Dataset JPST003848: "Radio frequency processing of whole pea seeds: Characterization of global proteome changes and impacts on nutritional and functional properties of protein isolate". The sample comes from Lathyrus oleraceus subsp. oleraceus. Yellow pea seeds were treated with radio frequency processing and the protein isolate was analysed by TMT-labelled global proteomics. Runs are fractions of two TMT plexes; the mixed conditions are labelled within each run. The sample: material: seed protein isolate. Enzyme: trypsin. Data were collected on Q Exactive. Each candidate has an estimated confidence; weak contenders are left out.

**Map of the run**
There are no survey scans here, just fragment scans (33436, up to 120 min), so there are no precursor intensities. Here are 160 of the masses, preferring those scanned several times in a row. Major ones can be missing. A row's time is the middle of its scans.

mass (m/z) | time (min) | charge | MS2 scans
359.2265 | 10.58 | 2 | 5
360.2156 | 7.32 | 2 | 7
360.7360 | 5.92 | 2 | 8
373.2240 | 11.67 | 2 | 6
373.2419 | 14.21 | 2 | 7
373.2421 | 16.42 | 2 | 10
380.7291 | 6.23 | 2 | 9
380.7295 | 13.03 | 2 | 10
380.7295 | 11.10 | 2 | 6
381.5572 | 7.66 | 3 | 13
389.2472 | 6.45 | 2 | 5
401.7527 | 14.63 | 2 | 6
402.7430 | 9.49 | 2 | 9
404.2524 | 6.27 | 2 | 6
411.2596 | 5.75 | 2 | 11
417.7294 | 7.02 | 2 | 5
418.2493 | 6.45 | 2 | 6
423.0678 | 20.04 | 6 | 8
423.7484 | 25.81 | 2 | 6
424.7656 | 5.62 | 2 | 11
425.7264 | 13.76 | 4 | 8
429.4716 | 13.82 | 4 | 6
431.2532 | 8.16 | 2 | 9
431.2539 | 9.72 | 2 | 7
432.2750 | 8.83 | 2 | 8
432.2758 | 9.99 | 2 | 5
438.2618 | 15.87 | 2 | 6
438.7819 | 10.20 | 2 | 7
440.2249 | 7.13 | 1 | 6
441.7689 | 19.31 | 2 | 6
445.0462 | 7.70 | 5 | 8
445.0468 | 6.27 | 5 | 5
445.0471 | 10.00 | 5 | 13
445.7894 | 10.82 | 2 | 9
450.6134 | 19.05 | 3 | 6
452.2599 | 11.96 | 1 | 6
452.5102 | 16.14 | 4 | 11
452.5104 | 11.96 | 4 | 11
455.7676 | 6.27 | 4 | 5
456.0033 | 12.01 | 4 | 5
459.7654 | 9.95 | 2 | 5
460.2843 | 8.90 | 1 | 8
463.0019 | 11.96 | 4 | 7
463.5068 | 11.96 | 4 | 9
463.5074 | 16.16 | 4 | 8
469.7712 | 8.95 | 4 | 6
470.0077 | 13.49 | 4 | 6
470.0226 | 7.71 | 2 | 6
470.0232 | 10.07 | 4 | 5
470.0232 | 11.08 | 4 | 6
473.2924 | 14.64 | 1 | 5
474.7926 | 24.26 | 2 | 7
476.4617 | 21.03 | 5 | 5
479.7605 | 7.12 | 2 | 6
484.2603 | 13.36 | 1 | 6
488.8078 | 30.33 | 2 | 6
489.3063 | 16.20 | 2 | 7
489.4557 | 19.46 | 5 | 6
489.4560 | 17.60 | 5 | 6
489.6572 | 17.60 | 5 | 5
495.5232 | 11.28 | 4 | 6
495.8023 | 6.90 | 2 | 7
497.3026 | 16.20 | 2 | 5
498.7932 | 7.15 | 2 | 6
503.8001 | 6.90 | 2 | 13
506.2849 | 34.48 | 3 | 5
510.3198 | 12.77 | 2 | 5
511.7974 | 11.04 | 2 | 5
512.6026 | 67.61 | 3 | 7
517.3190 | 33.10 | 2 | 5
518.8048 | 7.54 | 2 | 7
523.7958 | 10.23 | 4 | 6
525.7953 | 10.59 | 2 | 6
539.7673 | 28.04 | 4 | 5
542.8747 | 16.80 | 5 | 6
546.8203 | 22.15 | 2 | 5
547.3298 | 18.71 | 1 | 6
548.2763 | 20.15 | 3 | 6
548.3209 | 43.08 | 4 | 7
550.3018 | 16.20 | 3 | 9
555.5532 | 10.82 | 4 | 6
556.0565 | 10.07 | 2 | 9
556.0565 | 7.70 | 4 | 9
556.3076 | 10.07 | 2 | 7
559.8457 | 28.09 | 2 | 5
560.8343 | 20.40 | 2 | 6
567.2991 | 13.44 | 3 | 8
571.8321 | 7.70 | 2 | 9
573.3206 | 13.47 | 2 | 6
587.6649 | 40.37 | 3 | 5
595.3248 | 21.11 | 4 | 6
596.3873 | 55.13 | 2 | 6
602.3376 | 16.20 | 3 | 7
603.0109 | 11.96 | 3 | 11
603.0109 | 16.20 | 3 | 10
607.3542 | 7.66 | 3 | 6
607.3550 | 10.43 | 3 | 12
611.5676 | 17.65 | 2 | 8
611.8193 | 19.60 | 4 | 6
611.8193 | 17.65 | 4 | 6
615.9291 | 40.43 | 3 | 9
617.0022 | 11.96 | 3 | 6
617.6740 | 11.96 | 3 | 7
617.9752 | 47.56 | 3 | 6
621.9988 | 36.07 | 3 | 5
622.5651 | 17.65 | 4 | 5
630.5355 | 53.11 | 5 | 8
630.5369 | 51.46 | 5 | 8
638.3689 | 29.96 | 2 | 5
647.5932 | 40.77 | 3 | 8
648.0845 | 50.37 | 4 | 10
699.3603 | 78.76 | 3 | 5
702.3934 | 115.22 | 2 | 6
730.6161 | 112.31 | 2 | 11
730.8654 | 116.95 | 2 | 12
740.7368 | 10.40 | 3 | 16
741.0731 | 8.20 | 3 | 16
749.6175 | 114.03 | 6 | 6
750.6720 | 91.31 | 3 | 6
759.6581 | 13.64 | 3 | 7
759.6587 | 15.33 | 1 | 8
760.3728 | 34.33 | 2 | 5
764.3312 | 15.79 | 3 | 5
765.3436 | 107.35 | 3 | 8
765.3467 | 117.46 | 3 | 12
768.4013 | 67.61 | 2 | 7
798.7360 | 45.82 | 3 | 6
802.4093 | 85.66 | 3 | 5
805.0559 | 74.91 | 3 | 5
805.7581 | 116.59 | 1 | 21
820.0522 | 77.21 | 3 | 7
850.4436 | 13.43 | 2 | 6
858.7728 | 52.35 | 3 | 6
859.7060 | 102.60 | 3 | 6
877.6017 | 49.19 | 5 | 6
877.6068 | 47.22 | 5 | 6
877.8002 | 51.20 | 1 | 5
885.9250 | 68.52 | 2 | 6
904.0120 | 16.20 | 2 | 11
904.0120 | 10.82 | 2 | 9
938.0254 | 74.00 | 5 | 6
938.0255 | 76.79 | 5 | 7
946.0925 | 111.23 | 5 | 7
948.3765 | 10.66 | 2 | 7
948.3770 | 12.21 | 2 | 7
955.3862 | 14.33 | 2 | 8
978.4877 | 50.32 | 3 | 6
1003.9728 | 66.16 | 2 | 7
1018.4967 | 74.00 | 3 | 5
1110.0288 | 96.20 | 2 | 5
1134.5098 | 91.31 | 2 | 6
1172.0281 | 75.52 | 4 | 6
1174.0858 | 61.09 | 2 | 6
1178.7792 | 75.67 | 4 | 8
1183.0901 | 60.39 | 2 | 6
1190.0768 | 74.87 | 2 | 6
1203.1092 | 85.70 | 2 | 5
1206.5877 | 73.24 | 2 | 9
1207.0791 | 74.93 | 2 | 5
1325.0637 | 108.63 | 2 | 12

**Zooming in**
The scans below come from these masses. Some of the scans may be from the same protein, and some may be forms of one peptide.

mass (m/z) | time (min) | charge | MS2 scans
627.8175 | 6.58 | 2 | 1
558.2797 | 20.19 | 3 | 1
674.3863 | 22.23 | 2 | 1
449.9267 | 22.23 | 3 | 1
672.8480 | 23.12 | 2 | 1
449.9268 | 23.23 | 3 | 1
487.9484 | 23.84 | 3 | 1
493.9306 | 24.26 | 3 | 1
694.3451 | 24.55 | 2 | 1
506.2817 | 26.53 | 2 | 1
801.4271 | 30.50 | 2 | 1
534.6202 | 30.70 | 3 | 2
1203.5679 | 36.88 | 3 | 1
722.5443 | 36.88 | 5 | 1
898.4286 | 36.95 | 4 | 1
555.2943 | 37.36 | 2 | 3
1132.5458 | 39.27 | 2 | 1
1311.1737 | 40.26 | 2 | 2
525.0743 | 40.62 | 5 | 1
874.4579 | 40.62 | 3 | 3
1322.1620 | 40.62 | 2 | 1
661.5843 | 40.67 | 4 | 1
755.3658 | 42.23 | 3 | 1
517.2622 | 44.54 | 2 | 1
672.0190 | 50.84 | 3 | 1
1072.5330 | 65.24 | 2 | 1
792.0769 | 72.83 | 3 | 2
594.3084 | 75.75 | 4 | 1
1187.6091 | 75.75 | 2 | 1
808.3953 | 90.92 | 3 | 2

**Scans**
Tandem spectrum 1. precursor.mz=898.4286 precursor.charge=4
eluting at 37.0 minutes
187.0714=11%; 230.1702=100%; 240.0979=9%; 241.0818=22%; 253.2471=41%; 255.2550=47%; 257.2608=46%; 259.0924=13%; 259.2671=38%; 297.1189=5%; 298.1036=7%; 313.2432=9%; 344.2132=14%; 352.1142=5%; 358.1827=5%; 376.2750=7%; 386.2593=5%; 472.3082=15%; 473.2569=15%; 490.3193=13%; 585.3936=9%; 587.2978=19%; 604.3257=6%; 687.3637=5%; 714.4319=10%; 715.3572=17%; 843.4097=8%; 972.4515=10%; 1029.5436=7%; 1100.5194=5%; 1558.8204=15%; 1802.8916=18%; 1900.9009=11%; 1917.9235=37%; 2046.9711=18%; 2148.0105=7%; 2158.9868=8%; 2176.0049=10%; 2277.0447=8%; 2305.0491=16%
Top candidate: [+229.1629]-NENQQEQTK[+229.1629]EDDEEEEQGEEE[-18.0106]INK[+229.1629] (0.40); alternatively [+229.1629]-NENQQEQTK[+229.1629]EDDEEEEQGE[-18.0106]EEINK[+229.1629] (0.15); alternatively [+229.1629]-NENQQEQTK[+229.1629]EDDEEEEQGEE[-18.0106]EINK[+229.1629] (0.15)
The doubt is over which residue is modified.
Source protein: a variant or close relative of Vicilin (P13918), if the peptide is right
Explained peaks (best match):
y1: 376.28
y2: 490.32
y4: 714.43
y7: 1029.54
b1: 344.21
b2: 473.26
b3: 587.30
b4: 715.36
b5: 843.41
b6: 972.45
b7: 1100.52
b9: 1558.82
b11: 1802.89
b12: 1917.92
b13: 2046.97
b14: 2176.00
b15: 2305.05
y2-H2O: 472.31
y3-H2O: 585.39
b12-NH3: 1900.90
b14-NH3: 2158.99
a4: 687.36
a14: 2148.01
a15: 2277.04
intact tag: 230.17

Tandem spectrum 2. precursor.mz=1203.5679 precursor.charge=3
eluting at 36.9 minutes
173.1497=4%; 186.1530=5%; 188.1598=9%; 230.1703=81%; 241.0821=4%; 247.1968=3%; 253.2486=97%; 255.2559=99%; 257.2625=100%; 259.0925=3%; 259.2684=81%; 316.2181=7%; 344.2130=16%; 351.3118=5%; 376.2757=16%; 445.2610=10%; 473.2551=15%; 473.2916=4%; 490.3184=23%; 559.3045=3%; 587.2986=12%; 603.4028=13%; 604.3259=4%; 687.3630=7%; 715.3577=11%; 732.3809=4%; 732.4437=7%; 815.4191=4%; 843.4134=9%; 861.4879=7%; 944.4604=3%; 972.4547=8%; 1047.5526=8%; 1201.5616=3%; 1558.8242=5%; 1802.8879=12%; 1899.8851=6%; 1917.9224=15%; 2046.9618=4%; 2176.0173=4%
Top candidate: [+229.1629]-NENQQEQTK[+229.1629]EDDEEEEQGEEEINK[+229.1629] (0.99)
Source protein: a variant or close relative of Vicilin (P13918)
Explained peaks:
y1: 376.28
y2: 490.32
y3: 603.40
y4: 732.44
y5: 861.49
y7: 1047.55
b1: 344.21
b2: 473.26
b3: 587.30
b4: 715.36
b5: 843.41
b6: 972.45
b8: 1201.56
b9: 1558.82
b11: 1802.89
b12: 1917.92
b13: 2046.96
b14: 2176.02
y2-NH3: 473.29
a1: 316.22
a2: 445.26
a3: 559.30
a4: 687.36
a5: 815.42
a6: 944.46
intact tag: 230.17

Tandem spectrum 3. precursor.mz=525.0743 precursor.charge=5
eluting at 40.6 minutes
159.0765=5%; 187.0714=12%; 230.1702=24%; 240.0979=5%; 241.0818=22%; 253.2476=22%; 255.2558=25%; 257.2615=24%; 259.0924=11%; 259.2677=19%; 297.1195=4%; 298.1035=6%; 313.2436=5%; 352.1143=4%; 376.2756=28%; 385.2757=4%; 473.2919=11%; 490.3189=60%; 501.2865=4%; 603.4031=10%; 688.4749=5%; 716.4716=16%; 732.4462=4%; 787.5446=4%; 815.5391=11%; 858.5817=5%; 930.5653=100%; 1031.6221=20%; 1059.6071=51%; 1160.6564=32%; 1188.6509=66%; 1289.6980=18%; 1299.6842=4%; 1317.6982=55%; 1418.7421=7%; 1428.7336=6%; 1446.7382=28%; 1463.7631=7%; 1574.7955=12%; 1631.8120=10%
Top candidate: [+229.1629]-K[+229.1629]EVDEEEEQGEEEINK[+229.1629] (0.99)
Source protein: a variant or close relative of Vicilin (P13918)
Explained peaks:
y1: 376.28
y2: 490.32
y3: 603.40
y4: 732.45
b2: 716.47
b3: 815.54
b4: 930.57
b5: 1059.61
b6: 1188.65
b7: 1317.70
b8: 1446.74
b9: 1574.80
b10: 1631.81
y2-NH3: 473.29
b7-H2O: 1299.68
b8-H2O: 1428.73
a2: 688.47
a3: 787.54
a6: 1160.66
a7: 1289.70
a8: 1418.74
int GE-CO: 159.08
int GE: 187.07
int EE-H2O: 241.08
int EE: 259.09
intact tag: 230.17

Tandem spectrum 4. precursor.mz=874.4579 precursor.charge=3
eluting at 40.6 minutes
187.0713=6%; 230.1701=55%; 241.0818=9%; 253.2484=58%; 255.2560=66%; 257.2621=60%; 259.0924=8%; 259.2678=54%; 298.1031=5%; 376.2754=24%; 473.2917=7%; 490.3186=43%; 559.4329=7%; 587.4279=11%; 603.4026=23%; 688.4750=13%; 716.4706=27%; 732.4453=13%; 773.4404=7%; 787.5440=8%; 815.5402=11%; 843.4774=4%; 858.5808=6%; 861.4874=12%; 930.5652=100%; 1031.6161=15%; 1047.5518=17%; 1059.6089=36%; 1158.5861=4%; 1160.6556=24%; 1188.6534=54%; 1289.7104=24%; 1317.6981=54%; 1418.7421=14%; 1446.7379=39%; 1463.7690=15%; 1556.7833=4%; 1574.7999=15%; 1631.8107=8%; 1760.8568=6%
Same neutral mass as scan 3, at another charge and at about the same time. The peaks in common include scan 3's b7, b8, b9, b10, y1, y2, y3 and y4.
Top candidate: [+229.1629]-K[+229.1629]EVDEEEEQGEEEINK[+229.1629] (0.90)
Source protein: a variant or close relative of Vicilin (P13918)
Explained peaks:
y1: 376.28
y2: 490.32
y3: 603.40
y4: 732.45
y5: 861.49
y7: 1047.55
b1: 587.43
b2: 716.47
b3: 815.54
b4: 930.57
b5: 1059.61
b6: 1188.65
b7: 1317.70
b8: 1446.74
b9: 1574.80
b10: 1631.81
b11: 1760.86
y2-NH3: 473.29
y5-H2O: 843.48
y8-NH3: 1158.59
b9-H2O: 1556.78
a1: 559.43
a2: 688.48
a3: 787.54
a5: 1031.62
a6: 1160.66
a8: 1418.74
int GE: 187.07
int EE-H2O: 241.08
int EE: 259.09
intact tag: 230.17

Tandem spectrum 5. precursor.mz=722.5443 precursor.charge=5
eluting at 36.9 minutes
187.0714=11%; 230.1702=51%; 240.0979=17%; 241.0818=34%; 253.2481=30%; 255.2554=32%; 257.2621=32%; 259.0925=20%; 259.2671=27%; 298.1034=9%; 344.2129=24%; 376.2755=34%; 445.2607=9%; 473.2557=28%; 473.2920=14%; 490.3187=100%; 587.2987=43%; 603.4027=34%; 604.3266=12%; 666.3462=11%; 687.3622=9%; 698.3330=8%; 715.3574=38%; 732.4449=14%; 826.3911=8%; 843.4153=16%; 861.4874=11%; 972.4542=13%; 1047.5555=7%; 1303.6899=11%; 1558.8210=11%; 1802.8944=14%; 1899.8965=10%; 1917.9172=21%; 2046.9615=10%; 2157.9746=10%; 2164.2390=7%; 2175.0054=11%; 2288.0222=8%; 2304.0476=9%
Same neutral mass as scan 2, at another charge and at about the same time. Shared peaks include scan 2's b12, b13, y1, y2, y3, y4, y5 and y7.
Top candidate: [+229.1629]-NENQQEQTK[+229.1629]EDDEEEEQGEEEINK[+229.1629] (0.99)
Source protein: a variant or close relative of Vicilin (P13918)
Explained peaks:
y1: 376.28
y2: 490.32
y3: 603.40
y4: 732.44
y5: 861.49
y7: 1047.56
b1: 344.21
b2: 473.26
b3: 587.30
b4: 715.36
b5: 843.42
b6: 972.45
b9: 1558.82
b11: 1802.89
b12: 1917.92
b13: 2046.96
y2-NH3: 473.29
b4-NH3: 698.33
b5-NH3: 826.39
b12-H2O: 1899.90
b14-H2O: 2157.97
b15-NH3: 2288.02
a2: 445.26
a4: 687.36
int GE: 187.07
int EE-H2O: 241.08
int EE: 259.09
intact tag: 230.17

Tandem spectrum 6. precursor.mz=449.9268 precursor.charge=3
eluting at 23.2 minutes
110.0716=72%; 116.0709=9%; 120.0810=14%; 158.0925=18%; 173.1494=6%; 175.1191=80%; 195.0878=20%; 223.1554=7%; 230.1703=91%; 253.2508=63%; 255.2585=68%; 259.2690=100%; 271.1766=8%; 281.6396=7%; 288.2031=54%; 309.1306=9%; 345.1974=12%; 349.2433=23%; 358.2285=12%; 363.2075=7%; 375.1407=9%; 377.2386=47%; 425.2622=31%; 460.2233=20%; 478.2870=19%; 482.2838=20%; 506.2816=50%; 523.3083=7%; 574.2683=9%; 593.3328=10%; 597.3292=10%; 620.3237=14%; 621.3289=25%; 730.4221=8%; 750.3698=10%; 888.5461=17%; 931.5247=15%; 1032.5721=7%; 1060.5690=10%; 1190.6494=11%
Top candidate: [+229.1629]-DDNK[+229.1629]ELR (0.99)
Source protein: a variant or close relative of Vicilin (P13918)
Explained peaks:
y1: 175.12
y2: 288.20
y5: 888.55
b1: 345.20
b2: 460.22
b3: 574.27
b4: 931.52
b5: 1060.57
y1-NH3: 158.09
y2-NH3: 271.18
a5: 1032.57
intact tag: 230.17

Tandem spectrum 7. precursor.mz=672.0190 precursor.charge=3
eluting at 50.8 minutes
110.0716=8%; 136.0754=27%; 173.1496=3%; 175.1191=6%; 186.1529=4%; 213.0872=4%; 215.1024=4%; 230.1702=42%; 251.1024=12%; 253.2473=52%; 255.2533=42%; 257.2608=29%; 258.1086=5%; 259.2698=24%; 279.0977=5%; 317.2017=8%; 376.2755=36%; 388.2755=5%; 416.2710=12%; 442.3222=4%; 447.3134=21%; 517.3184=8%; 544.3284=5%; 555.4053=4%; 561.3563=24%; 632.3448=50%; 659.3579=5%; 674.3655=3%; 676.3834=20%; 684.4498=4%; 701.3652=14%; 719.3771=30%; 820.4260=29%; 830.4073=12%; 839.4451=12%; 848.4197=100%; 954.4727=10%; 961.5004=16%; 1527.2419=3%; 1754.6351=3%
Top candidate: [+229.1629]-SVTDSEIVDYDNAK[+229.1629] (0.99)
Source protein: Pleckstrin y domain-containing protein 1 (KIW84_021118, A0A9D4YBG1)
Explained peaks:
y1: 376.28
y2: 447.31
y3: 561.36
y4: 676.38
y5: 839.45
y6: 954.47
b1: 317.20
b2: 416.27
b3: 517.32
b4: 632.34
b5: 719.38
b6: 848.42
b7: 961.50
y3-NH3: 544.33
y4-NH3: 659.36
b5-H2O: 701.37
b6-H2O: 830.41
a2: 388.28
a6: 820.43
int VD: 215.10
int DY-CO: 251.10
int DY: 279.10
Y immonium: 136.08
intact tag: 230.17

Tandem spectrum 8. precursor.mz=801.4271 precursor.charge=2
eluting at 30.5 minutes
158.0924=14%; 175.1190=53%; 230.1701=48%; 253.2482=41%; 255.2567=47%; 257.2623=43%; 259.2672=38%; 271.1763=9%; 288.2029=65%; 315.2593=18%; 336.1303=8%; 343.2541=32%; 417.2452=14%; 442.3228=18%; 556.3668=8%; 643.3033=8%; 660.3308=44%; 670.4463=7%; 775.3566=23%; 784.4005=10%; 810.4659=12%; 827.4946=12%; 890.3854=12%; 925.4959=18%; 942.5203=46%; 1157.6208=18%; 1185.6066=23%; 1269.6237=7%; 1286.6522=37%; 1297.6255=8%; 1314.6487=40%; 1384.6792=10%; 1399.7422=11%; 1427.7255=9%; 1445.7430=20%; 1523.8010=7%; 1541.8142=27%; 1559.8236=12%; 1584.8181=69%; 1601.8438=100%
Top candidate: [+229.1629]-LVNRDDNEELR (0.99)
Source protein: Vicilin (P13918)
Explained peaks:
y1: 175.12
y2: 288.20
y3: 417.25
y5: 660.33
y6: 775.36
y7: 890.39
b1: 343.25
b2: 442.32
b3: 556.37
b5: 827.49
b6: 942.52
b8: 1185.61
b9: 1314.65
b10: 1427.73
y1-NH3: 158.09
y2-NH3: 271.18
y5-NH3: 643.30
b5-NH3: 810.47
b6-NH3: 925.50
b9-NH3: 1297.63
a1: 315.26
a9: 1286.65
a10: 1399.74
prec: 1601.84
intact tag: 230.17

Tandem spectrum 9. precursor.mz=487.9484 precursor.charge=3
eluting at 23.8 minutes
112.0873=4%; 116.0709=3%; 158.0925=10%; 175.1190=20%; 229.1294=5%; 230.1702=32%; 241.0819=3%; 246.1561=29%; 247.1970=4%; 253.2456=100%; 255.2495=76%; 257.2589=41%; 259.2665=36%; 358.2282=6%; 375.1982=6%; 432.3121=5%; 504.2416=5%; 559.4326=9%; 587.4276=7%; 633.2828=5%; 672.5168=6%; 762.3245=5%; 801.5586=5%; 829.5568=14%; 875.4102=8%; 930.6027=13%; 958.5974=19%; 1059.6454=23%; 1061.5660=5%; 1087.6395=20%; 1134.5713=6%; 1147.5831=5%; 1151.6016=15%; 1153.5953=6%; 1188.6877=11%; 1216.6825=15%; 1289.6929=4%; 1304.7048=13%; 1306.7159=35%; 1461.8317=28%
Top candidate: [+229.1629]-LK[+229.1629]EEEEAR (0.95)
Source protein: Plant UBX domain-containing protein 10 (KIW84_061458, A0A9D4W2J0)
Explained peaks:
y1: 175.12
y2: 246.16
y3: 375.20
y4: 504.24
y5: 633.28
y6: 762.32
b3: 829.56
b4: 958.60
b5: 1087.64
b6: 1216.68
y1-NH3: 158.09
y2-NH3: 229.13
a2: 672.52
a3: 801.56
a4: 930.60
a5: 1059.65
a6: 1188.69
prec: 1461.83
R-NH3 immonium: 112.09
intact tag: 230.17

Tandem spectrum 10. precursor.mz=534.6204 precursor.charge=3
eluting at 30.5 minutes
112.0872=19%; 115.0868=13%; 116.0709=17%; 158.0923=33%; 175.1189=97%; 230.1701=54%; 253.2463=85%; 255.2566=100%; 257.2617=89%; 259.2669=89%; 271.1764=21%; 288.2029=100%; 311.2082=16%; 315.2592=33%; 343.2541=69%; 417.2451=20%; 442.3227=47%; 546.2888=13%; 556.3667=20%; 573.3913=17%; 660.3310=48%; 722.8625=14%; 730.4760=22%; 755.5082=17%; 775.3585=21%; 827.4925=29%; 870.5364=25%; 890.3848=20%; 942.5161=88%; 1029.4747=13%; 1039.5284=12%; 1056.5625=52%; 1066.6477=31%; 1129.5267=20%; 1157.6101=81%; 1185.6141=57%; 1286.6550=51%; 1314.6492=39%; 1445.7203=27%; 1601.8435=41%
The same neutral mass as scan 8, at another charge and at about the same time. Recurring here: scan 8's b8, b9, y1, y2, y3, y5, y6 and y7.
Top candidate: [+229.1629]-LVNRDDNEELR (0.99)
Source protein: Vicilin (P13918)
Explained peaks:
y1: 175.12
y2: 288.20
y3: 417.25
y4: 546.29
y5: 660.33
y6: 775.36
y7: 890.38
b1: 343.25
b2: 442.32
b3: 556.37
b5: 827.49
b6: 942.52
b7: 1056.56
b8: 1185.61
b9: 1314.65
y1-NH3: 158.09
y2-NH3: 271.18
b7-NH3: 1039.53
a1: 315.26
a8: 1157.61
a9: 1286.66
prec: 1601.84
R-NH3 immonium: 112.09
intact tag: 230.17

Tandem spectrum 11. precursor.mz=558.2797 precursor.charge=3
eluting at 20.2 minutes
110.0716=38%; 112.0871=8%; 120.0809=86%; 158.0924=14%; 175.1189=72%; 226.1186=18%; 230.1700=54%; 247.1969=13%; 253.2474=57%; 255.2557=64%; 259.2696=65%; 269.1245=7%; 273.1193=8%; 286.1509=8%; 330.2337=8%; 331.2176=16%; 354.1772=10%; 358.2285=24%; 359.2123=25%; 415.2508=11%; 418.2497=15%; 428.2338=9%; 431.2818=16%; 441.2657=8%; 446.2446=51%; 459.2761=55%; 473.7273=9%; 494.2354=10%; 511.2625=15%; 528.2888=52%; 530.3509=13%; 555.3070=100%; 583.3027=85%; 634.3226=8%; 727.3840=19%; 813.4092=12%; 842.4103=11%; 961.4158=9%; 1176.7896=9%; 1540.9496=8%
Top candidate: [+229.1629]-Q[+0.9840]SHFTDAQPQQR (0.95)
Source protein: a variant or close relative of Vicilin (P13918)
Explained peaks:
y1: 175.12
y4: 528.29
y6: 727.38
y7: 842.41
b1: 359.21
b2: 446.24
b3: 583.30
b6++: 473.73
y1-NH3: 158.09
y2-NH3: 286.15
y4-NH3: 511.26
b2-H2O: 428.23
b5-H2O: 813.41
a1: 331.22
a2: 418.25
a3: 555.31
int QP: 226.12
int QPQ: 354.18
H immonium: 110.07
R-NH3 immonium: 112.09
F immonium: 120.08
intact tag: 230.17

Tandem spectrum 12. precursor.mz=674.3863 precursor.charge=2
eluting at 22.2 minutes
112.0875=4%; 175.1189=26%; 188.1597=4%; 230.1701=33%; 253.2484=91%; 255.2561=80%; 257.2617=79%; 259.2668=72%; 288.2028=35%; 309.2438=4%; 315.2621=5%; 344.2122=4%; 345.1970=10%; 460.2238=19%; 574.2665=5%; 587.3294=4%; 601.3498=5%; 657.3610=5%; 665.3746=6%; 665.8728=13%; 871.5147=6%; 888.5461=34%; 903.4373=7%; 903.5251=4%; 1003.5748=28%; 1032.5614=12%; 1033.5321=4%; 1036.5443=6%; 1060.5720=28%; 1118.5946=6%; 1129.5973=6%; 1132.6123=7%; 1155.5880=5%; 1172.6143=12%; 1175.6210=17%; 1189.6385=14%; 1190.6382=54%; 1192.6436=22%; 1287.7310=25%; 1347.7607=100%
Same neutral mass as scan 6, at another charge. The peaks in common include scan 6's b1, b2, b3, b5, y1, y2 and y5.
Top candidate: [+229.1629]-DDNK[+229.1629]ELR (0.98)
Source protein: a variant or close relative of Vicilin (P13918)
Explained peaks:
y1: 175.12
y2: 288.20
y5: 888.55
y6: 1003.57
b1: 345.20
b2: 460.22
b3: 574.27
b5: 1060.57
b6++: 587.33
y5-NH3: 871.51
prec-H2O++: 665.37
prec-NH3++: 665.87
prec: 1347.76
int NK[+229.1629]E: 601.35
R-NH3 immonium: 112.09
intact tag: 230.17

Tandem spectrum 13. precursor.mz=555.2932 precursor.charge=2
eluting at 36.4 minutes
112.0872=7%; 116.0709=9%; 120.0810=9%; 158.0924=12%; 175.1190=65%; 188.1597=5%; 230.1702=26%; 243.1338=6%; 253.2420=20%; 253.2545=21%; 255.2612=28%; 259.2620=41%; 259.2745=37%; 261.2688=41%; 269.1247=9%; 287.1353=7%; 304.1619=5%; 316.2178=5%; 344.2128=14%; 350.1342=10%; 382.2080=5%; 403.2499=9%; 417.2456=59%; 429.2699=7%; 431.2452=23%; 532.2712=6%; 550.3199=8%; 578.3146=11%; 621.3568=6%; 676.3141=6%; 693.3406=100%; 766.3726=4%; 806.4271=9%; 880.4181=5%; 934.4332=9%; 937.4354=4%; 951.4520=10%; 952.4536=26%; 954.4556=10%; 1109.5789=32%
Top candidate: [+229.1629]-NSFN[+0.9840]LER (0.50); alternatively [+229.1629]-NSFN[+0.9840]IER (0.50)
I/L variants: identical fragment masses.
Source protein: Vicilin (P13918)
Explained peaks (best match):
y1: 175.12
y2: 304.16
y3: 417.25
y4: 532.27
y6: 766.37
b1: 344.21
b2: 431.25
b3: 578.31
b4: 693.34
b5: 806.43
y1-NH3: 158.09
y2-NH3: 287.14
b4-NH3: 676.31
a1: 316.22
a2: 403.25
a3: 550.32
prec: 1109.58
int LE: 243.13
int SFN[+0.9840]: 350.13
R-NH3 immonium: 112.09
F immonium: 120.08
intact tag: 230.17

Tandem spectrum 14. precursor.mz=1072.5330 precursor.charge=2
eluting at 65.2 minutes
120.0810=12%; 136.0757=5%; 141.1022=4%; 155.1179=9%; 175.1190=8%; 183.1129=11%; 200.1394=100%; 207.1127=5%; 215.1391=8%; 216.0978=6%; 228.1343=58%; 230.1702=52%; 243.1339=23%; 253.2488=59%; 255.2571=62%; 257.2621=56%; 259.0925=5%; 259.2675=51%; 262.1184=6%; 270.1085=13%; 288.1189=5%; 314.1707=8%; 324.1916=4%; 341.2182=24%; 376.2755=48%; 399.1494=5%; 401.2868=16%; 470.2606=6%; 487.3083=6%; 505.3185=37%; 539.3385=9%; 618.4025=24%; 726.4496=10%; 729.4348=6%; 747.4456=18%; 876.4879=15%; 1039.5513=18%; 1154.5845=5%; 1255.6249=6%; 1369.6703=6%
Top candidate: NILEASFNTDYEEIEK[+229.1629] (0.99)
Source protein: Vicilin (P13918)
Explained peaks:
y1: 376.28
y2: 505.32
y3: 618.40
y4: 747.45
y5: 876.49
y6: 1039.55
y7: 1154.58
y8: 1255.62
y9: 1369.67
b2: 228.13
b3: 341.22
b4: 470.26
y2-H2O: 487.31
y4-H2O: 729.43
b3-NH3: 324.19
a2: 200.14
int LE-CO: 215.14
int NT: 216.10
int LE: 243.13
int EE: 259.09
int FN: 262.12
int EAS-H2O: 270.11
int EAS: 288.12
int LEA: 314.17
F immonium: 120.08
Y immonium: 136.08
intact tag: 230.17

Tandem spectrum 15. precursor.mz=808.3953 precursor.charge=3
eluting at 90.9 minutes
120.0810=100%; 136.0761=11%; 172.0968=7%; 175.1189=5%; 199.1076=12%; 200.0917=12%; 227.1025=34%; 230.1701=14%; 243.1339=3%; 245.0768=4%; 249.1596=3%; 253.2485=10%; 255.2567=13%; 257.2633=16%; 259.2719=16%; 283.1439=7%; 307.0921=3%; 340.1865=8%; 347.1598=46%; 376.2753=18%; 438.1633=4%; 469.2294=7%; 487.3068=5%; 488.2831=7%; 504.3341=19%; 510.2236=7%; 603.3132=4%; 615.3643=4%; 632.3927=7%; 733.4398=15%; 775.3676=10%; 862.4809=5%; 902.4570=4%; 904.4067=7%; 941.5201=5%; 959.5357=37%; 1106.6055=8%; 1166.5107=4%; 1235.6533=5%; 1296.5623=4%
Top candidate: [+229.1629]-SEVDDEFDELLALDDALER (0.90)
Source protein: protein disulfide-isomerase (KIW84_058213, A0A9D4X5R9)
Explained peaks:
y1: 175.12
y4: 488.28
y5: 603.31
y8: 902.46
b5: 775.37
b6: 904.41
b8: 1166.51
F immonium: 120.08
intact tag: 230.17

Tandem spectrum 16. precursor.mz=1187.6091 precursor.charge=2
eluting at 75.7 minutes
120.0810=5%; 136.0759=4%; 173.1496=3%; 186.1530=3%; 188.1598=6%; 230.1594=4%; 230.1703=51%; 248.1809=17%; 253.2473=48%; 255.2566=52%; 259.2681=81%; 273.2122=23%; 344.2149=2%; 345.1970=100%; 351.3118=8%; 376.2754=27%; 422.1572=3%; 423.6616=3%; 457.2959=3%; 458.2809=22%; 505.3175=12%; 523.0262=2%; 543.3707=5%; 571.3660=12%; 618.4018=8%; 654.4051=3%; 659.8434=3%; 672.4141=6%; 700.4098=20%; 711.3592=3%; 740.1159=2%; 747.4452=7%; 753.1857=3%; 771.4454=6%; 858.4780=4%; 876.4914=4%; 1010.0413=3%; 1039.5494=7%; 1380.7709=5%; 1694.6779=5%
Relative to scan 14, this peptide measures about 230.15 Da heavier. Shared peaks include that scan's y1, y2, y3, y4, y5 and y6. Shifted by that mass: scan 14's b2 to 458.28, b3 to 571.37, b4 to 700.41.
Top candidate: [+229.1629]-N[+0.9840]ILEASFNTDYEEIEK[+229.1629] (0.99)
Source protein: Vicilin (P13918)
Explained peaks:
y1: 376.28
y2: 505.32
y3: 618.40
y4: 747.45
y5: 876.49
y6: 1039.55
b1: 345.20
b2: 458.28
b3: 571.37
b4: 700.41
b5: 771.45
b6: 858.48
a3: 543.37
a4: 672.41
int YEE: 422.16
F immonium: 120.08
Y immonium: 136.08
intact tag: 230.17

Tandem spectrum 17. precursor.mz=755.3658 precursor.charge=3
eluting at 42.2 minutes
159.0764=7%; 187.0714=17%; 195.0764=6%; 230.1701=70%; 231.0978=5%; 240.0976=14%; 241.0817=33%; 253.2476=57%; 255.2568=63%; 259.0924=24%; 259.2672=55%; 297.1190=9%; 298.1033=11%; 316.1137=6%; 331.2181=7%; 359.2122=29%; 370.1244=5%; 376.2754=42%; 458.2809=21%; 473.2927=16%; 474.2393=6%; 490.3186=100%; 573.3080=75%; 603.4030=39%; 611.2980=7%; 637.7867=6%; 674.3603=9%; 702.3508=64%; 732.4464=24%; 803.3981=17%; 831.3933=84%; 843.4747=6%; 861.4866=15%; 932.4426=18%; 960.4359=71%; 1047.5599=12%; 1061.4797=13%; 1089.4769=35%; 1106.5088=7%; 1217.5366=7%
Compared with scan 3, the neutral mass is about 357.26 Da lighter. Recurring here: scan 3's y1, y2, y3 and y4. Shifted by that mass: that scan's b2 to 359.21 (b1 here), b3 to 458.28 (b2 here), b4 to 573.31 (b3 here), b5 to 702.35 (b4 here), b6 to 831.39 (b5 here).
Top candidate: [+229.1629]-EVDEEEEQGEEEINK[+229.1629] (0.99)
Source protein: a variant or close relative of Vicilin (P13918)
Explained peaks:
y1: 376.28
y2: 490.32
y3: 603.40
y4: 732.45
y5: 861.49
y7: 1047.56
b1: 359.21
b2: 458.28
b3: 573.31
b4: 702.35
b5: 831.39
b6: 960.44
b7: 1089.48
b8: 1217.54
y2-NH3: 473.29
y5-H2O: 843.47
a1: 331.22
a4: 674.36
a5: 803.40
a6: 932.44
a7: 1061.48
int GE-CO: 159.08
int GE: 187.07
int EE-CO: 231.10
int EE-H2O: 241.08
int EE: 259.09
int GEE-H2O: 298.10
int GEE: 316.11
intact tag: 230.17

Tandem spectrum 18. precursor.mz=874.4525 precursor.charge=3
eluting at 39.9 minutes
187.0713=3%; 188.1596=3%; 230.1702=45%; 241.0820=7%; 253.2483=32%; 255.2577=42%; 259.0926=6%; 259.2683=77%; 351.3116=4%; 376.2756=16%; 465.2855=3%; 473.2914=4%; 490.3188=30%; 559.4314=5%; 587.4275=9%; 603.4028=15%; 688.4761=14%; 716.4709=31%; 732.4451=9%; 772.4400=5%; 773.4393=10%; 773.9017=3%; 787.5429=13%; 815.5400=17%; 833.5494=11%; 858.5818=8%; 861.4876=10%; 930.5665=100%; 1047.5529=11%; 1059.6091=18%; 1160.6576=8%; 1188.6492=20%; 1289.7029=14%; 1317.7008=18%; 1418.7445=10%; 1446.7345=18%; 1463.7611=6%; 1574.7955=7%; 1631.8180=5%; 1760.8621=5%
Same neutral mass as scan 3, in a different charge state. Shared peaks include that scan's b7, b8, b9, b10, y1, y2, y3 and y4.
Top candidate: [+229.1629]-K[+229.1629]EVDEEEEQGEEEINK[+229.1629] (0.99)
Source protein: a variant or close relative of Vicilin (P13918)
Explained peaks:
y1: 376.28
y2: 490.32
y3: 603.40
y4: 732.45
y5: 861.49
y7: 1047.55
b1: 587.43
b2: 716.47
b3: 815.54
b4: 930.57
b5: 1059.61
b6: 1188.65
b7: 1317.70
b8: 1446.73
b9: 1574.80
b10: 1631.82
b11: 1760.86
y2-NH3: 473.29
a1: 559.43
a2: 688.48
a3: 787.54
a6: 1160.66
a7: 1289.70
a8: 1418.74
int GE: 187.07
int EE-H2O: 241.08
int EE: 259.09
intact tag: 230.17

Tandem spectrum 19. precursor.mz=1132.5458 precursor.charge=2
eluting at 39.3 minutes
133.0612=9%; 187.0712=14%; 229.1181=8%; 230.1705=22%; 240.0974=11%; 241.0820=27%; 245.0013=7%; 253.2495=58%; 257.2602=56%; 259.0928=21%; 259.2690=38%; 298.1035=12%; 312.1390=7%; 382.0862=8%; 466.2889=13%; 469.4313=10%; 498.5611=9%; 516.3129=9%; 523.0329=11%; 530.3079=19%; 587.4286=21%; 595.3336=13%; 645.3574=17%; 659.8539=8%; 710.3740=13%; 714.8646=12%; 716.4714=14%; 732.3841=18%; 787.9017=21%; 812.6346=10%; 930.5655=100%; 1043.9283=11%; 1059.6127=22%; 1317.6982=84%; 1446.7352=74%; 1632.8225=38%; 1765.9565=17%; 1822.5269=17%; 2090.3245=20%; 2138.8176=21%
Relative to scan 3, this peptide measures about 357.26 Da lighter. Recurring here: that scan's b2, b4, b5, b7 and b8. Moved by the same mass: scan 3's y2 to 133.06 (y1 here).
Top candidate: [+229.1629]-K[+229.1629]EVDEEEEQGEEEIN (0.99)
Source protein: a variant or close relative of Vicilin (P13918)
Explained peaks:
y1: 133.06
b1: 587.43
b2: 716.47
b4: 930.57
b5: 1059.61
b7: 1317.70
b8: 1446.74
b9++: 787.90
y2-NH3: 229.12
b8-H2O++: 714.86
intact tag: 230.17

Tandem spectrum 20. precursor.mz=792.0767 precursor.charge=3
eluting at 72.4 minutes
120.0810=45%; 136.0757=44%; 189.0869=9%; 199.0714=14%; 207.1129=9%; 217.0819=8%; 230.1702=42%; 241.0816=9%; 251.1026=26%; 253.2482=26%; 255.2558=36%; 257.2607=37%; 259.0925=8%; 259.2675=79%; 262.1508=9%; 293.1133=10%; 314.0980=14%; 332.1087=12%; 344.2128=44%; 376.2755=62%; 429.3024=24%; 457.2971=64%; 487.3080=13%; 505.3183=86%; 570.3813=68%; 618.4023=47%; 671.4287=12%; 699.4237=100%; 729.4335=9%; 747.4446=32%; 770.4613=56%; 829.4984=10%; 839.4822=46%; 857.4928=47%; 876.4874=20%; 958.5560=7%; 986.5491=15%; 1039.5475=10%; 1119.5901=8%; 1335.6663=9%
Same neutral mass as scan 16, at another charge, but 3 min earlier. A modification may sit on another residue here, which would move the fragments between the two sites. The peaks in common include that scan's y1, y2, y3, y4, y5 and y6.
Top candidate: [+229.1629]-NILEASFN[+0.9840]TDYEEIEK[+229.1629] (0.95)
Source protein: Vicilin (P13918)
Explained peaks:
y1: 376.28
y2: 505.32
y3: 618.40
y4: 747.44
y5: 876.49
y6: 1039.55
b1: 344.21
b2: 457.30
b3: 570.38
b4: 699.42
b5: 770.46
b6: 857.49
b8: 1119.59
b10: 1335.67
y2-H2O: 487.31
y4-H2O: 729.43
b6-H2O: 839.48
b7-H2O: 986.55
a2: 429.30
a4: 671.43
a6: 829.50
int N[+0.9840]T-CO: 189.09
int N[+0.9840]T-H2O: 199.07
int N[+0.9840]T: 217.08
int EE-H2O: 241.08
int EE: 259.09
int YE: 293.11
int N[+0.9840]TD-H2O: 314.10
int N[+0.9840]TD: 332.11
F immonium: 120.08
Y immonium: 136.08
intact tag: 230.17

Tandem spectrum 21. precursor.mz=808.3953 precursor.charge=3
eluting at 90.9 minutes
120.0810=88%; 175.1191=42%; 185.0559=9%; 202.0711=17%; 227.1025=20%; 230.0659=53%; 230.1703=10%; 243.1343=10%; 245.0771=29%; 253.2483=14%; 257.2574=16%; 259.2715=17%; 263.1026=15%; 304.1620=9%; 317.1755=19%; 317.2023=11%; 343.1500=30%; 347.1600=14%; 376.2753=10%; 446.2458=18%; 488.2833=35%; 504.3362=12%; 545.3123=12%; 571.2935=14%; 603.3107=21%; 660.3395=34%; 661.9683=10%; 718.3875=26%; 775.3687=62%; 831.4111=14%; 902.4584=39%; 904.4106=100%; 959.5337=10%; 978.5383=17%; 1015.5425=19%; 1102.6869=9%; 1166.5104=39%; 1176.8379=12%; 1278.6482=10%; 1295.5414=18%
Same precursor as scan 15 and at about the same time. The peaks in common include that scan's b5, b6, b8, y1, y4, y5 and y8.
Top candidate: [+229.1629]-SEVDDEFDELLALDDALER (0.99)
Source protein: protein disulfide-isomerase (KIW84_058213, A0A9D4X5R9)
Explained peaks:
y1: 175.12
y2: 304.16
y4: 488.28
y5: 603.31
y8: 902.46
y9: 1015.54
b1: 317.20
b2: 446.25
b3: 545.31
b4: 660.34
b5: 775.37
b6: 904.41
b8: 1166.51
b9: 1295.54
int EL: 243.13
int DE: 245.08
int FD: 263.10
F immonium: 120.08
intact tag: 230.17

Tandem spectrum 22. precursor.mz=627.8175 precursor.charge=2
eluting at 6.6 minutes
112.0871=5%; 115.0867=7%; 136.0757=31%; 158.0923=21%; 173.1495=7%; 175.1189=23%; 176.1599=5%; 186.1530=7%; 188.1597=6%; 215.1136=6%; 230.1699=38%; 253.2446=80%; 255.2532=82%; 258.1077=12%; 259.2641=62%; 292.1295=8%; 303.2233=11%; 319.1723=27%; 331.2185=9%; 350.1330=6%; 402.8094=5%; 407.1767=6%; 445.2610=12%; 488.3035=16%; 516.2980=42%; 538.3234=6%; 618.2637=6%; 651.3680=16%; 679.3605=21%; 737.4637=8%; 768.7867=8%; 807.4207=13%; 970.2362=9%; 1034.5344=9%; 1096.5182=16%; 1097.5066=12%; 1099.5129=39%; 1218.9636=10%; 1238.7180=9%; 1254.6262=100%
Top candidate: [+229.1629]-TGGAYQESGR (0.95)
Source protein: Alpha-galactosidase (KIW84_052758, A0A9D4WSZ9)
Explained peaks:
y1: 175.12
y3: 319.17
b1: 331.22
b3: 445.26
b4: 516.30
b5: 679.36
b6: 807.42
y1-NH3: 158.09
y2-NH3: 215.11
a1: 303.22
a4: 488.30
a5: 651.37
prec: 1254.63
int GAY: 292.13
R-NH3 immonium: 112.09
Y immonium: 136.08
intact tag: 230.17

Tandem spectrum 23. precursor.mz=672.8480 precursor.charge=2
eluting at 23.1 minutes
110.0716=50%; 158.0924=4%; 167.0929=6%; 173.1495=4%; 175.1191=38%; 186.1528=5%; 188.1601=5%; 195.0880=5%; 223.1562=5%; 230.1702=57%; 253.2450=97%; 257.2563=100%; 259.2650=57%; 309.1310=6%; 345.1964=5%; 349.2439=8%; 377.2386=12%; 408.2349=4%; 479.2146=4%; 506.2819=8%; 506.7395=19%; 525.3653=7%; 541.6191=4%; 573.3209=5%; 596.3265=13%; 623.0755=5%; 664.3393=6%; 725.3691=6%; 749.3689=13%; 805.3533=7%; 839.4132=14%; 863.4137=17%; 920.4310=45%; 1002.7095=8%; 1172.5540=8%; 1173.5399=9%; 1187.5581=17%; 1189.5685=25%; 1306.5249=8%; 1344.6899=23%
Top candidate: [+229.1629]-FENENGHIR (0.99)
Source protein: Vicilin (P13918) (or a close relative)
Explained peaks:
y1: 175.12
y5: 596.33
y6: 725.37
y7: 839.41
b1: 377.24
b2: 506.28
b4: 749.37
b5: 863.41
b6: 920.43
y1-NH3: 158.09
y3-NH3: 408.23
a1: 349.24
prec-NH3++: 664.34
prec: 1344.69
int NGH: 309.13
H immonium: 110.07
intact tag: 230.17

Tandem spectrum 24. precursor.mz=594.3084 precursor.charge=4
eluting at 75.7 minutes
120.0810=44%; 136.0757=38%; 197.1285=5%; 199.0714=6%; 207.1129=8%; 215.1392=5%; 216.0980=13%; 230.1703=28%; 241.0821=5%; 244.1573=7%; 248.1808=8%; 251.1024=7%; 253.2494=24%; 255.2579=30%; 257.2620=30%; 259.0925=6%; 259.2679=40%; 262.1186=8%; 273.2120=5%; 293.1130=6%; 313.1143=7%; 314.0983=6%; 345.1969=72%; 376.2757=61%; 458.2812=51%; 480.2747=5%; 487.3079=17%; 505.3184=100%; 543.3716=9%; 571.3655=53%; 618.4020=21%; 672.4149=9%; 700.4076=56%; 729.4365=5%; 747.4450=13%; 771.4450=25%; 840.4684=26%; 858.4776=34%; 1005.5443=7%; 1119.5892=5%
Same neutral mass as scan 16, at another charge and at about the same time. Recurring here: scan 16's b3, b4, b5, b6, y1, y2, y3 and y4.
Top candidate: [+229.1629]-N[+0.9840]ILEASFNTDYEEIEK[+229.1629] (0.99)
Source protein: Vicilin (P13918)
Explained peaks:
y1: 376.28
y2: 505.32
y3: 618.40
y4: 747.45
b1: 345.20
b2: 458.28
b3: 571.37
b4: 700.41
b5: 771.45
b6: 858.48
b7: 1005.54
b8: 1119.59
y2-H2O: 487.31
y2-H2O++: 244.16
y4-H2O: 729.44
b6-H2O: 840.47
a3: 543.37
a4: 672.41
int NT: 216.10
int EE-H2O: 241.08
int EE: 259.09
int FN: 262.12
int YE: 293.11
F immonium: 120.08
Y immonium: 136.08
intact tag: 230.17

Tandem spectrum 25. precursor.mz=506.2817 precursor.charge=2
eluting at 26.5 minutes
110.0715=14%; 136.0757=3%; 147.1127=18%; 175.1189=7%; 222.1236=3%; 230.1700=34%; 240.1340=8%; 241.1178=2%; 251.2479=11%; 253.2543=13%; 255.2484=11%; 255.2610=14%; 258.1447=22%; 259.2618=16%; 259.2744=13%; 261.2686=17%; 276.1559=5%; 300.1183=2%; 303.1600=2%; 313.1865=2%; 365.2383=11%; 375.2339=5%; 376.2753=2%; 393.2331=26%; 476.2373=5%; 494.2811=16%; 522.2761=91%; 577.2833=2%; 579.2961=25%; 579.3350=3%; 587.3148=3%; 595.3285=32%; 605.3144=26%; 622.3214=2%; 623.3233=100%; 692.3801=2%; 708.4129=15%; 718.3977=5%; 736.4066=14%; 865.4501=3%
Top candidate: no confident match

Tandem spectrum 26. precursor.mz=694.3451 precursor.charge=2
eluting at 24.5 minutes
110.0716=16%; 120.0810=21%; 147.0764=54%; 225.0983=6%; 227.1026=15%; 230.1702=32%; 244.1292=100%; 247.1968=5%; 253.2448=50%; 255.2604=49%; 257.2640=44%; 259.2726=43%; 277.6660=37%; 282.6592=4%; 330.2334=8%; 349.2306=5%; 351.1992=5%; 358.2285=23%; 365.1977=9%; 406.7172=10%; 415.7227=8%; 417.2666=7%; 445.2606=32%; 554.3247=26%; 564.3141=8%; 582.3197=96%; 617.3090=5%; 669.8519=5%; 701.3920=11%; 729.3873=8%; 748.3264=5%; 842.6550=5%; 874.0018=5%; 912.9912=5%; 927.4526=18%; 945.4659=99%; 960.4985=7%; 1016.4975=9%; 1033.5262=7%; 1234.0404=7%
Top candidate: [+229.1629]-QSHFTDAQPQ (0.99)
Source protein: a variant or close relative of Vicilin (P13918)
Explained peaks:
y1: 147.08
y2: 244.13
b1: 358.23
b2: 445.26
b3: 582.32
b4: 729.39
b5++: 415.72
b6: 945.47
b7: 1016.50
y2-NH3: 227.10
b3-H2O: 564.31
b5-H2O++: 406.72
b6-H2O: 927.45
a1: 330.23
a2: 417.27
a3: 554.32
a4: 701.39
int SH: 225.10
H immonium: 110.07
F immonium: 120.08
intact tag: 230.17

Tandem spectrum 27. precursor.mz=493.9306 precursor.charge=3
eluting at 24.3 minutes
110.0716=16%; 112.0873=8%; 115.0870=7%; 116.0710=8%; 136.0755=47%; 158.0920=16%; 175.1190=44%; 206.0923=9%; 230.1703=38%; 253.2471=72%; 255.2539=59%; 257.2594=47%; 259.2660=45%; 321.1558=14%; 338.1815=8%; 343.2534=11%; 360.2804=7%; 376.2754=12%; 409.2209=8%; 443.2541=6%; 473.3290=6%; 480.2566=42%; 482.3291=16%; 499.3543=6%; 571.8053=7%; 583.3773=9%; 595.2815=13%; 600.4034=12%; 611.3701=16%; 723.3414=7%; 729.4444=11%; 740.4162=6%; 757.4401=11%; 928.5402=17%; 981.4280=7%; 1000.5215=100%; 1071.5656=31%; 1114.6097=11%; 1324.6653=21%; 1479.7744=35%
Top candidate: [+229.1629]-LREEQDAAYR (0.99)
Source protein: Plant UBX domain-containing protein 10 (KIW84_061458, A0A9D4W2J0)
Explained peaks:
y1: 175.12
y2: 338.18
y3: 409.22
y4: 480.26
y5: 595.28
y6: 723.34
y8: 981.43
b1: 343.25
b2: 499.35
b4: 757.44
b5++: 443.25
b6: 1000.52
b7: 1071.57
b8++: 571.81
y1-NH3: 158.09
y2-NH3: 321.16
b2-NH3: 482.33
b3-NH3: 611.37
b4-NH3: 740.42
a3: 600.40
a4: 729.44
prec: 1479.77
R-NH3 immonium: 112.09
Y immonium: 136.08
intact tag: 230.17

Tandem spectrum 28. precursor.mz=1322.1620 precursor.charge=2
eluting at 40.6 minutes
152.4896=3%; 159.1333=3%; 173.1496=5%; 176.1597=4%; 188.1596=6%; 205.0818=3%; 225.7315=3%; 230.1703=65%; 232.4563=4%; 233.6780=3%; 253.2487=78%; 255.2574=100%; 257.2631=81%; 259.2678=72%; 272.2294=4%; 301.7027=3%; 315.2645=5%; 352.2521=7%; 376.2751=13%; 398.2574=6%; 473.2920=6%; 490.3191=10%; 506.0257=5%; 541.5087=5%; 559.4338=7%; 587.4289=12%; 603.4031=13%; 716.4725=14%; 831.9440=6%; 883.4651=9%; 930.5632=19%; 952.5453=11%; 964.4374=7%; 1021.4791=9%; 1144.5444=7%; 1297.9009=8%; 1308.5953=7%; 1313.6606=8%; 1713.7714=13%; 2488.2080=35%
Top candidate: [+229.1629]-K[+229.1629]EVDEEEEQGEEEINK[+229.1629] plus a sodium ion in place of a proton (+21.982 Da), site not determined (0.40)
Source protein: a variant or close relative of Vicilin (P13918), if the peptide is right
Explained peaks:
y1: 376.28
y2: 490.32
y3: 603.40
y5: 883.47
y12: 1713.77
y14++: 964.44
b1: 587.43
b2: 716.47
b4: 930.56
y2-NH3: 473.29
a1: 559.43
prec-NH3++: 1313.66
intact tag: 230.17

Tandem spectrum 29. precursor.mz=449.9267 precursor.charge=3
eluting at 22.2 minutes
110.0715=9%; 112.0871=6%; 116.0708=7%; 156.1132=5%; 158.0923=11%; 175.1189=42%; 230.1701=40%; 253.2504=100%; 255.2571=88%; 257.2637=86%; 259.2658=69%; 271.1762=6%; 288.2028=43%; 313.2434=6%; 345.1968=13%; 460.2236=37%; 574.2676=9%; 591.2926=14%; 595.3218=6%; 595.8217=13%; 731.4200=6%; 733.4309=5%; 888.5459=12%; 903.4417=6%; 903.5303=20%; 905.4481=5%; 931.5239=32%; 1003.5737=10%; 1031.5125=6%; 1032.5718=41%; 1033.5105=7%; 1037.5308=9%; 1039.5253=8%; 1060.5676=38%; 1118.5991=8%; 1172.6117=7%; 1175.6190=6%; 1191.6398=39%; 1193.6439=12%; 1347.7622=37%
Same neutral mass as scan 12, at another charge and at about the same time. The peaks in common include scan 12's b1, b2, b3, b5, y1, y2, y5 and y6.
Top candidate: [+229.1629]-DDNK[+229.1629]ELR (0.99)
Source protein: a variant or close relative of Vicilin (P13918)
Explained peaks:
y1: 175.12
y2: 288.20
y5: 888.55
y6: 1003.57
b1: 345.20
b2: 460.22
b3: 574.27
b4: 931.52
b5: 1060.57
y1-NH3: 158.09
y2-NH3: 271.18
a4: 903.53
a5: 1032.57
prec: 1347.76
R-NH3 immonium: 112.09
intact tag: 230.17

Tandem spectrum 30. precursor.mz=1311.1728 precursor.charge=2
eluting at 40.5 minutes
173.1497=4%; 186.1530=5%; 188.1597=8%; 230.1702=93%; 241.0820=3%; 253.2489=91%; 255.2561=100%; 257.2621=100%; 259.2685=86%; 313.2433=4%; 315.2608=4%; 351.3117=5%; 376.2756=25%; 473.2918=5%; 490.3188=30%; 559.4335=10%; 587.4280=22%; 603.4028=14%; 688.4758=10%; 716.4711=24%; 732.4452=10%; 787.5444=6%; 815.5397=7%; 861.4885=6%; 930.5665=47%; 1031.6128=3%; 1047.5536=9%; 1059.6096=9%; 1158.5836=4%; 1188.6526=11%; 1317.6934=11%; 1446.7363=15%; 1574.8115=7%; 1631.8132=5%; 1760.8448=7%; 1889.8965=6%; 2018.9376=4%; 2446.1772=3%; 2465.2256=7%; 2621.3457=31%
Same neutral mass as scan 3, in a different charge state and at about the same time. Recurring here: that scan's b6, b7, b8, b10, y1, y2, y3 and y4.
Top candidate: [+229.1629]-K[+229.1629]EVDEEEEQGEEEINK[+229.1629] (0.99)
Source protein: a variant or close relative of Vicilin (P13918)
Explained peaks:
y1: 376.28
y2: 490.32
y3: 603.40
y4: 732.45
y5: 861.49
y7: 1047.55
b1: 587.43
b2: 716.47
b3: 815.54
b4: 930.57
b5: 1059.61
b6: 1188.65
b7: 1317.69
b8: 1446.74
b10: 1631.81
b11: 1760.84
b12: 1889.90
b13: 2018.94
y2-NH3: 473.29
y8-NH3: 1158.58
a1: 559.43
a2: 688.48
a3: 787.54
a5: 1031.61
prec: 2621.35
intact tag: 230.17

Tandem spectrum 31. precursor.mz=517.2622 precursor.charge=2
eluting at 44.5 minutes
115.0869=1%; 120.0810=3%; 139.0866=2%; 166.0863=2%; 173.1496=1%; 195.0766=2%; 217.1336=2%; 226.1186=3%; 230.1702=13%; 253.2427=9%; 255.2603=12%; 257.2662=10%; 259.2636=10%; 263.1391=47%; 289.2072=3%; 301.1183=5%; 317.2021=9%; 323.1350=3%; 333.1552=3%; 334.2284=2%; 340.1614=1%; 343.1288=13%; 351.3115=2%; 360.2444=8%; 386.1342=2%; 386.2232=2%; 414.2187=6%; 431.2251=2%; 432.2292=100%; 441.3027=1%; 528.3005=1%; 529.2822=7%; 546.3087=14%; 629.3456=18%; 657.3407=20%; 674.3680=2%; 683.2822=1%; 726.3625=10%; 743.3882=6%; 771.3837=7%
Top candidate: [+229.1629]-SDPQNPF (0.98)
Source protein: Vicilin (P13918)
Explained peaks:
y1: 166.09
y2: 263.14
b1: 317.20
b2: 432.23
b3: 529.28
b4: 657.34
b5: 771.38
b2-H2O: 414.22
a1: 289.21
a4: 629.35
a5: 743.39
int PQ: 226.12
int PQN: 340.16
F immonium: 120.08
intact tag: 230.17

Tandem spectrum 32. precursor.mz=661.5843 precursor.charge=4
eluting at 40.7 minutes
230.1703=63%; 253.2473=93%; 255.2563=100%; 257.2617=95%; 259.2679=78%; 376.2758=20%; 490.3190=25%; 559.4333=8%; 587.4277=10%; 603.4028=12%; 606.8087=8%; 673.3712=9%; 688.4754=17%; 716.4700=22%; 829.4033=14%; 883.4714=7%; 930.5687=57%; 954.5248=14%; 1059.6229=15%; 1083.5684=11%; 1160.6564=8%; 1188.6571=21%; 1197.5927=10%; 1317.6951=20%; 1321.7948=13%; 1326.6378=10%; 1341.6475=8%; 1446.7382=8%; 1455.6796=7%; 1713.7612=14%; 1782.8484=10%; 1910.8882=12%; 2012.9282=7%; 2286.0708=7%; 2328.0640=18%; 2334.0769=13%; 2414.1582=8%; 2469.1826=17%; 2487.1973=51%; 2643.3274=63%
Against scan 4, the neutral mass is about 21.96 Da heavier. Recurring here: scan 4's b2, b4, b6, b7, b8, y1, y2 and y3. Shifted by that mass: that scan's b11 to 1782.85.
Top candidate: [+229.1629]-K[+229.1629]EVDEEEEQGEEEINK[+229.1629] plus a sodium ion in place of a proton (+21.982 Da), site not determined (0.90)
Source protein: a variant or close relative of Vicilin (P13918)
Explained peaks:
y1: 376.28
y2: 490.32
y3: 603.40
y8: 1197.59
y9: 1326.64
y10: 1455.68
y12: 1713.76
b1: 587.43
b2: 716.47
b4: 930.57
b6: 1188.66
b7: 1317.70
b8: 1446.74
b11: 1782.85
a1: 559.43
a2: 688.48
a6: 1160.66
prec: 2643.33
intact tag: 230.17

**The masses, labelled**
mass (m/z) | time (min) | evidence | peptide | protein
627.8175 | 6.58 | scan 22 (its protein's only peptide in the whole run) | [+229.1629]-TGGAYQESGR | Alpha-galactosidase (A0A9D4WSZ9) (rests on one peptide)
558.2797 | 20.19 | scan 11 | [+229.1629]-Q[+0.9840]SHFTDAQPQQR | a variant or close relative of Vicilin (P13918)
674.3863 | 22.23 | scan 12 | [+229.1629]-DDNK[+229.1629]ELR | a variant or close relative of Vicilin (P13918)
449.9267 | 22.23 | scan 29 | [+229.1629]-DDNK[+229.1629]ELR | a variant or close relative of Vicilin (P13918)
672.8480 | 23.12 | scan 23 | [+229.1629]-FENENGHIR | Vicilin (P13918) (or a close relative)
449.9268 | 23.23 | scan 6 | [+229.1629]-DDNK[+229.1629]ELR | a variant or close relative of Vicilin (P13918)
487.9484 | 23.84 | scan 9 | [+229.1629]-LK[+229.1629]EEEEAR | Plant UBX domain-containing protein 10 (A0A9D4W2J0)
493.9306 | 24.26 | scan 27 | [+229.1629]-LREEQDAAYR | Plant UBX domain-containing protein 10 (A0A9D4W2J0)
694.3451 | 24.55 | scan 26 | [+229.1629]-QSHFTDAQPQ | a variant or close relative of Vicilin (P13918)
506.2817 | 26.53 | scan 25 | unknown | -
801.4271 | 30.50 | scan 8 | [+229.1629]-LVNRDDNEELR | Vicilin (P13918)
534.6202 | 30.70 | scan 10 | [+229.1629]-LVNRDDNEELR | Vicilin (P13918)
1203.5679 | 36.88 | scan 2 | [+229.1629]-NENQQEQTK[+229.1629]EDDEEEEQGEEEINK[+229.1629] | a variant or close relative of Vicilin (P13918)
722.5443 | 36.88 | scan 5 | [+229.1629]-NENQQEQTK[+229.1629]EDDEEEEQGEEEINK[+229.1629] | a variant or close relative of Vicilin (P13918)
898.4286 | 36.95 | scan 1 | [+229.1629]-NENQQEQTK[+229.1629]EDDEEEEQGEEE[-18.0106]INK[+229.1629] (only a guess) | a variant or close relative of Vicilin (P13918), if the peptide is right
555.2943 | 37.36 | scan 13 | [+229.1629]-NSFN[+0.9840]LER (I or L uncertain) | Vicilin (P13918)
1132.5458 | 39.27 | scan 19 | [+229.1629]-K[+229.1629]EVDEEEEQGEEEIN | a variant or close relative of Vicilin (P13918)
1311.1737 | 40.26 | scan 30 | [+229.1629]-K[+229.1629]EVDEEEEQGEEEINK[+229.1629] | a variant or close relative of Vicilin (P13918)
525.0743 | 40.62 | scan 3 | [+229.1629]-K[+229.1629]EVDEEEEQGEEEINK[+229.1629] | a variant or close relative of Vicilin (P13918)
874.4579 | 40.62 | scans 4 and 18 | [+229.1629]-K[+229.1629]EVDEEEEQGEEEINK[+229.1629] | a variant or close relative of Vicilin (P13918)
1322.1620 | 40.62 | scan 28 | [+229.1629]-K[+229.1629]EVDEEEEQGEEEINK[+229.1629], carrying a sodium ion in place of a proton (+21.982 Da) at an undetermined site (only a guess) | a variant or close relative of Vicilin (P13918), if the peptide is right
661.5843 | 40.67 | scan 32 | [+229.1629]-K[+229.1629]EVDEEEEQGEEEINK[+229.1629] with a sodium ion in place of a proton (+21.982 Da); the site is not settled | a variant or close relative of Vicilin (P13918)
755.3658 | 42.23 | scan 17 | [+229.1629]-EVDEEEEQGEEEINK[+229.1629] | a variant or close relative of Vicilin (P13918)
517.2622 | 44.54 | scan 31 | [+229.1629]-SDPQNPF | Vicilin (P13918)
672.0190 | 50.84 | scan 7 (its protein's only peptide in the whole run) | [+229.1629]-SVTDSEIVDYDNAK[+229.1629] | Pleckstrin y domain-containing protein 1 (A0A9D4YBG1) (rests on one peptide)
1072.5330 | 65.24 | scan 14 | NILEASFNTDYEEIEK[+229.1629] | Vicilin (P13918)
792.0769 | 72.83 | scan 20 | [+229.1629]-NILEASFN[+0.9840]TDYEEIEK[+229.1629] | Vicilin (P13918)
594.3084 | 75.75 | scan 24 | [+229.1629]-N[+0.9840]ILEASFNTDYEEIEK[+229.1629] | Vicilin (P13918)
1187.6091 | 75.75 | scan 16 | [+229.1629]-N[+0.9840]ILEASFNTDYEEIEK[+229.1629] | Vicilin (P13918)
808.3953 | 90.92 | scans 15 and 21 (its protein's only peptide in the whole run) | [+229.1629]-SEVDDEFDELLALDDALER | protein disulfide-isomerase (A0A9D4X5R9) (rests on one peptide)

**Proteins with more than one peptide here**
- Scans 2, 3, 4, 5, 6, 8, 10, 11, 12, 13, 14, 16, 17, 18, 19, 20, 23, 24, 26, 29, 30, 31 and 32: 12 peptides of Vicilin (P13918) or of its close relatives. Scans 1 and 28 may belong here too.
- Scans 9 and 27: 2 peptides of Plant UBX domain-containing protein 10 (KIW84_061458, A0A9D4W2J0). These scans cover residues 308-317 and 348-355 of its 468 residues.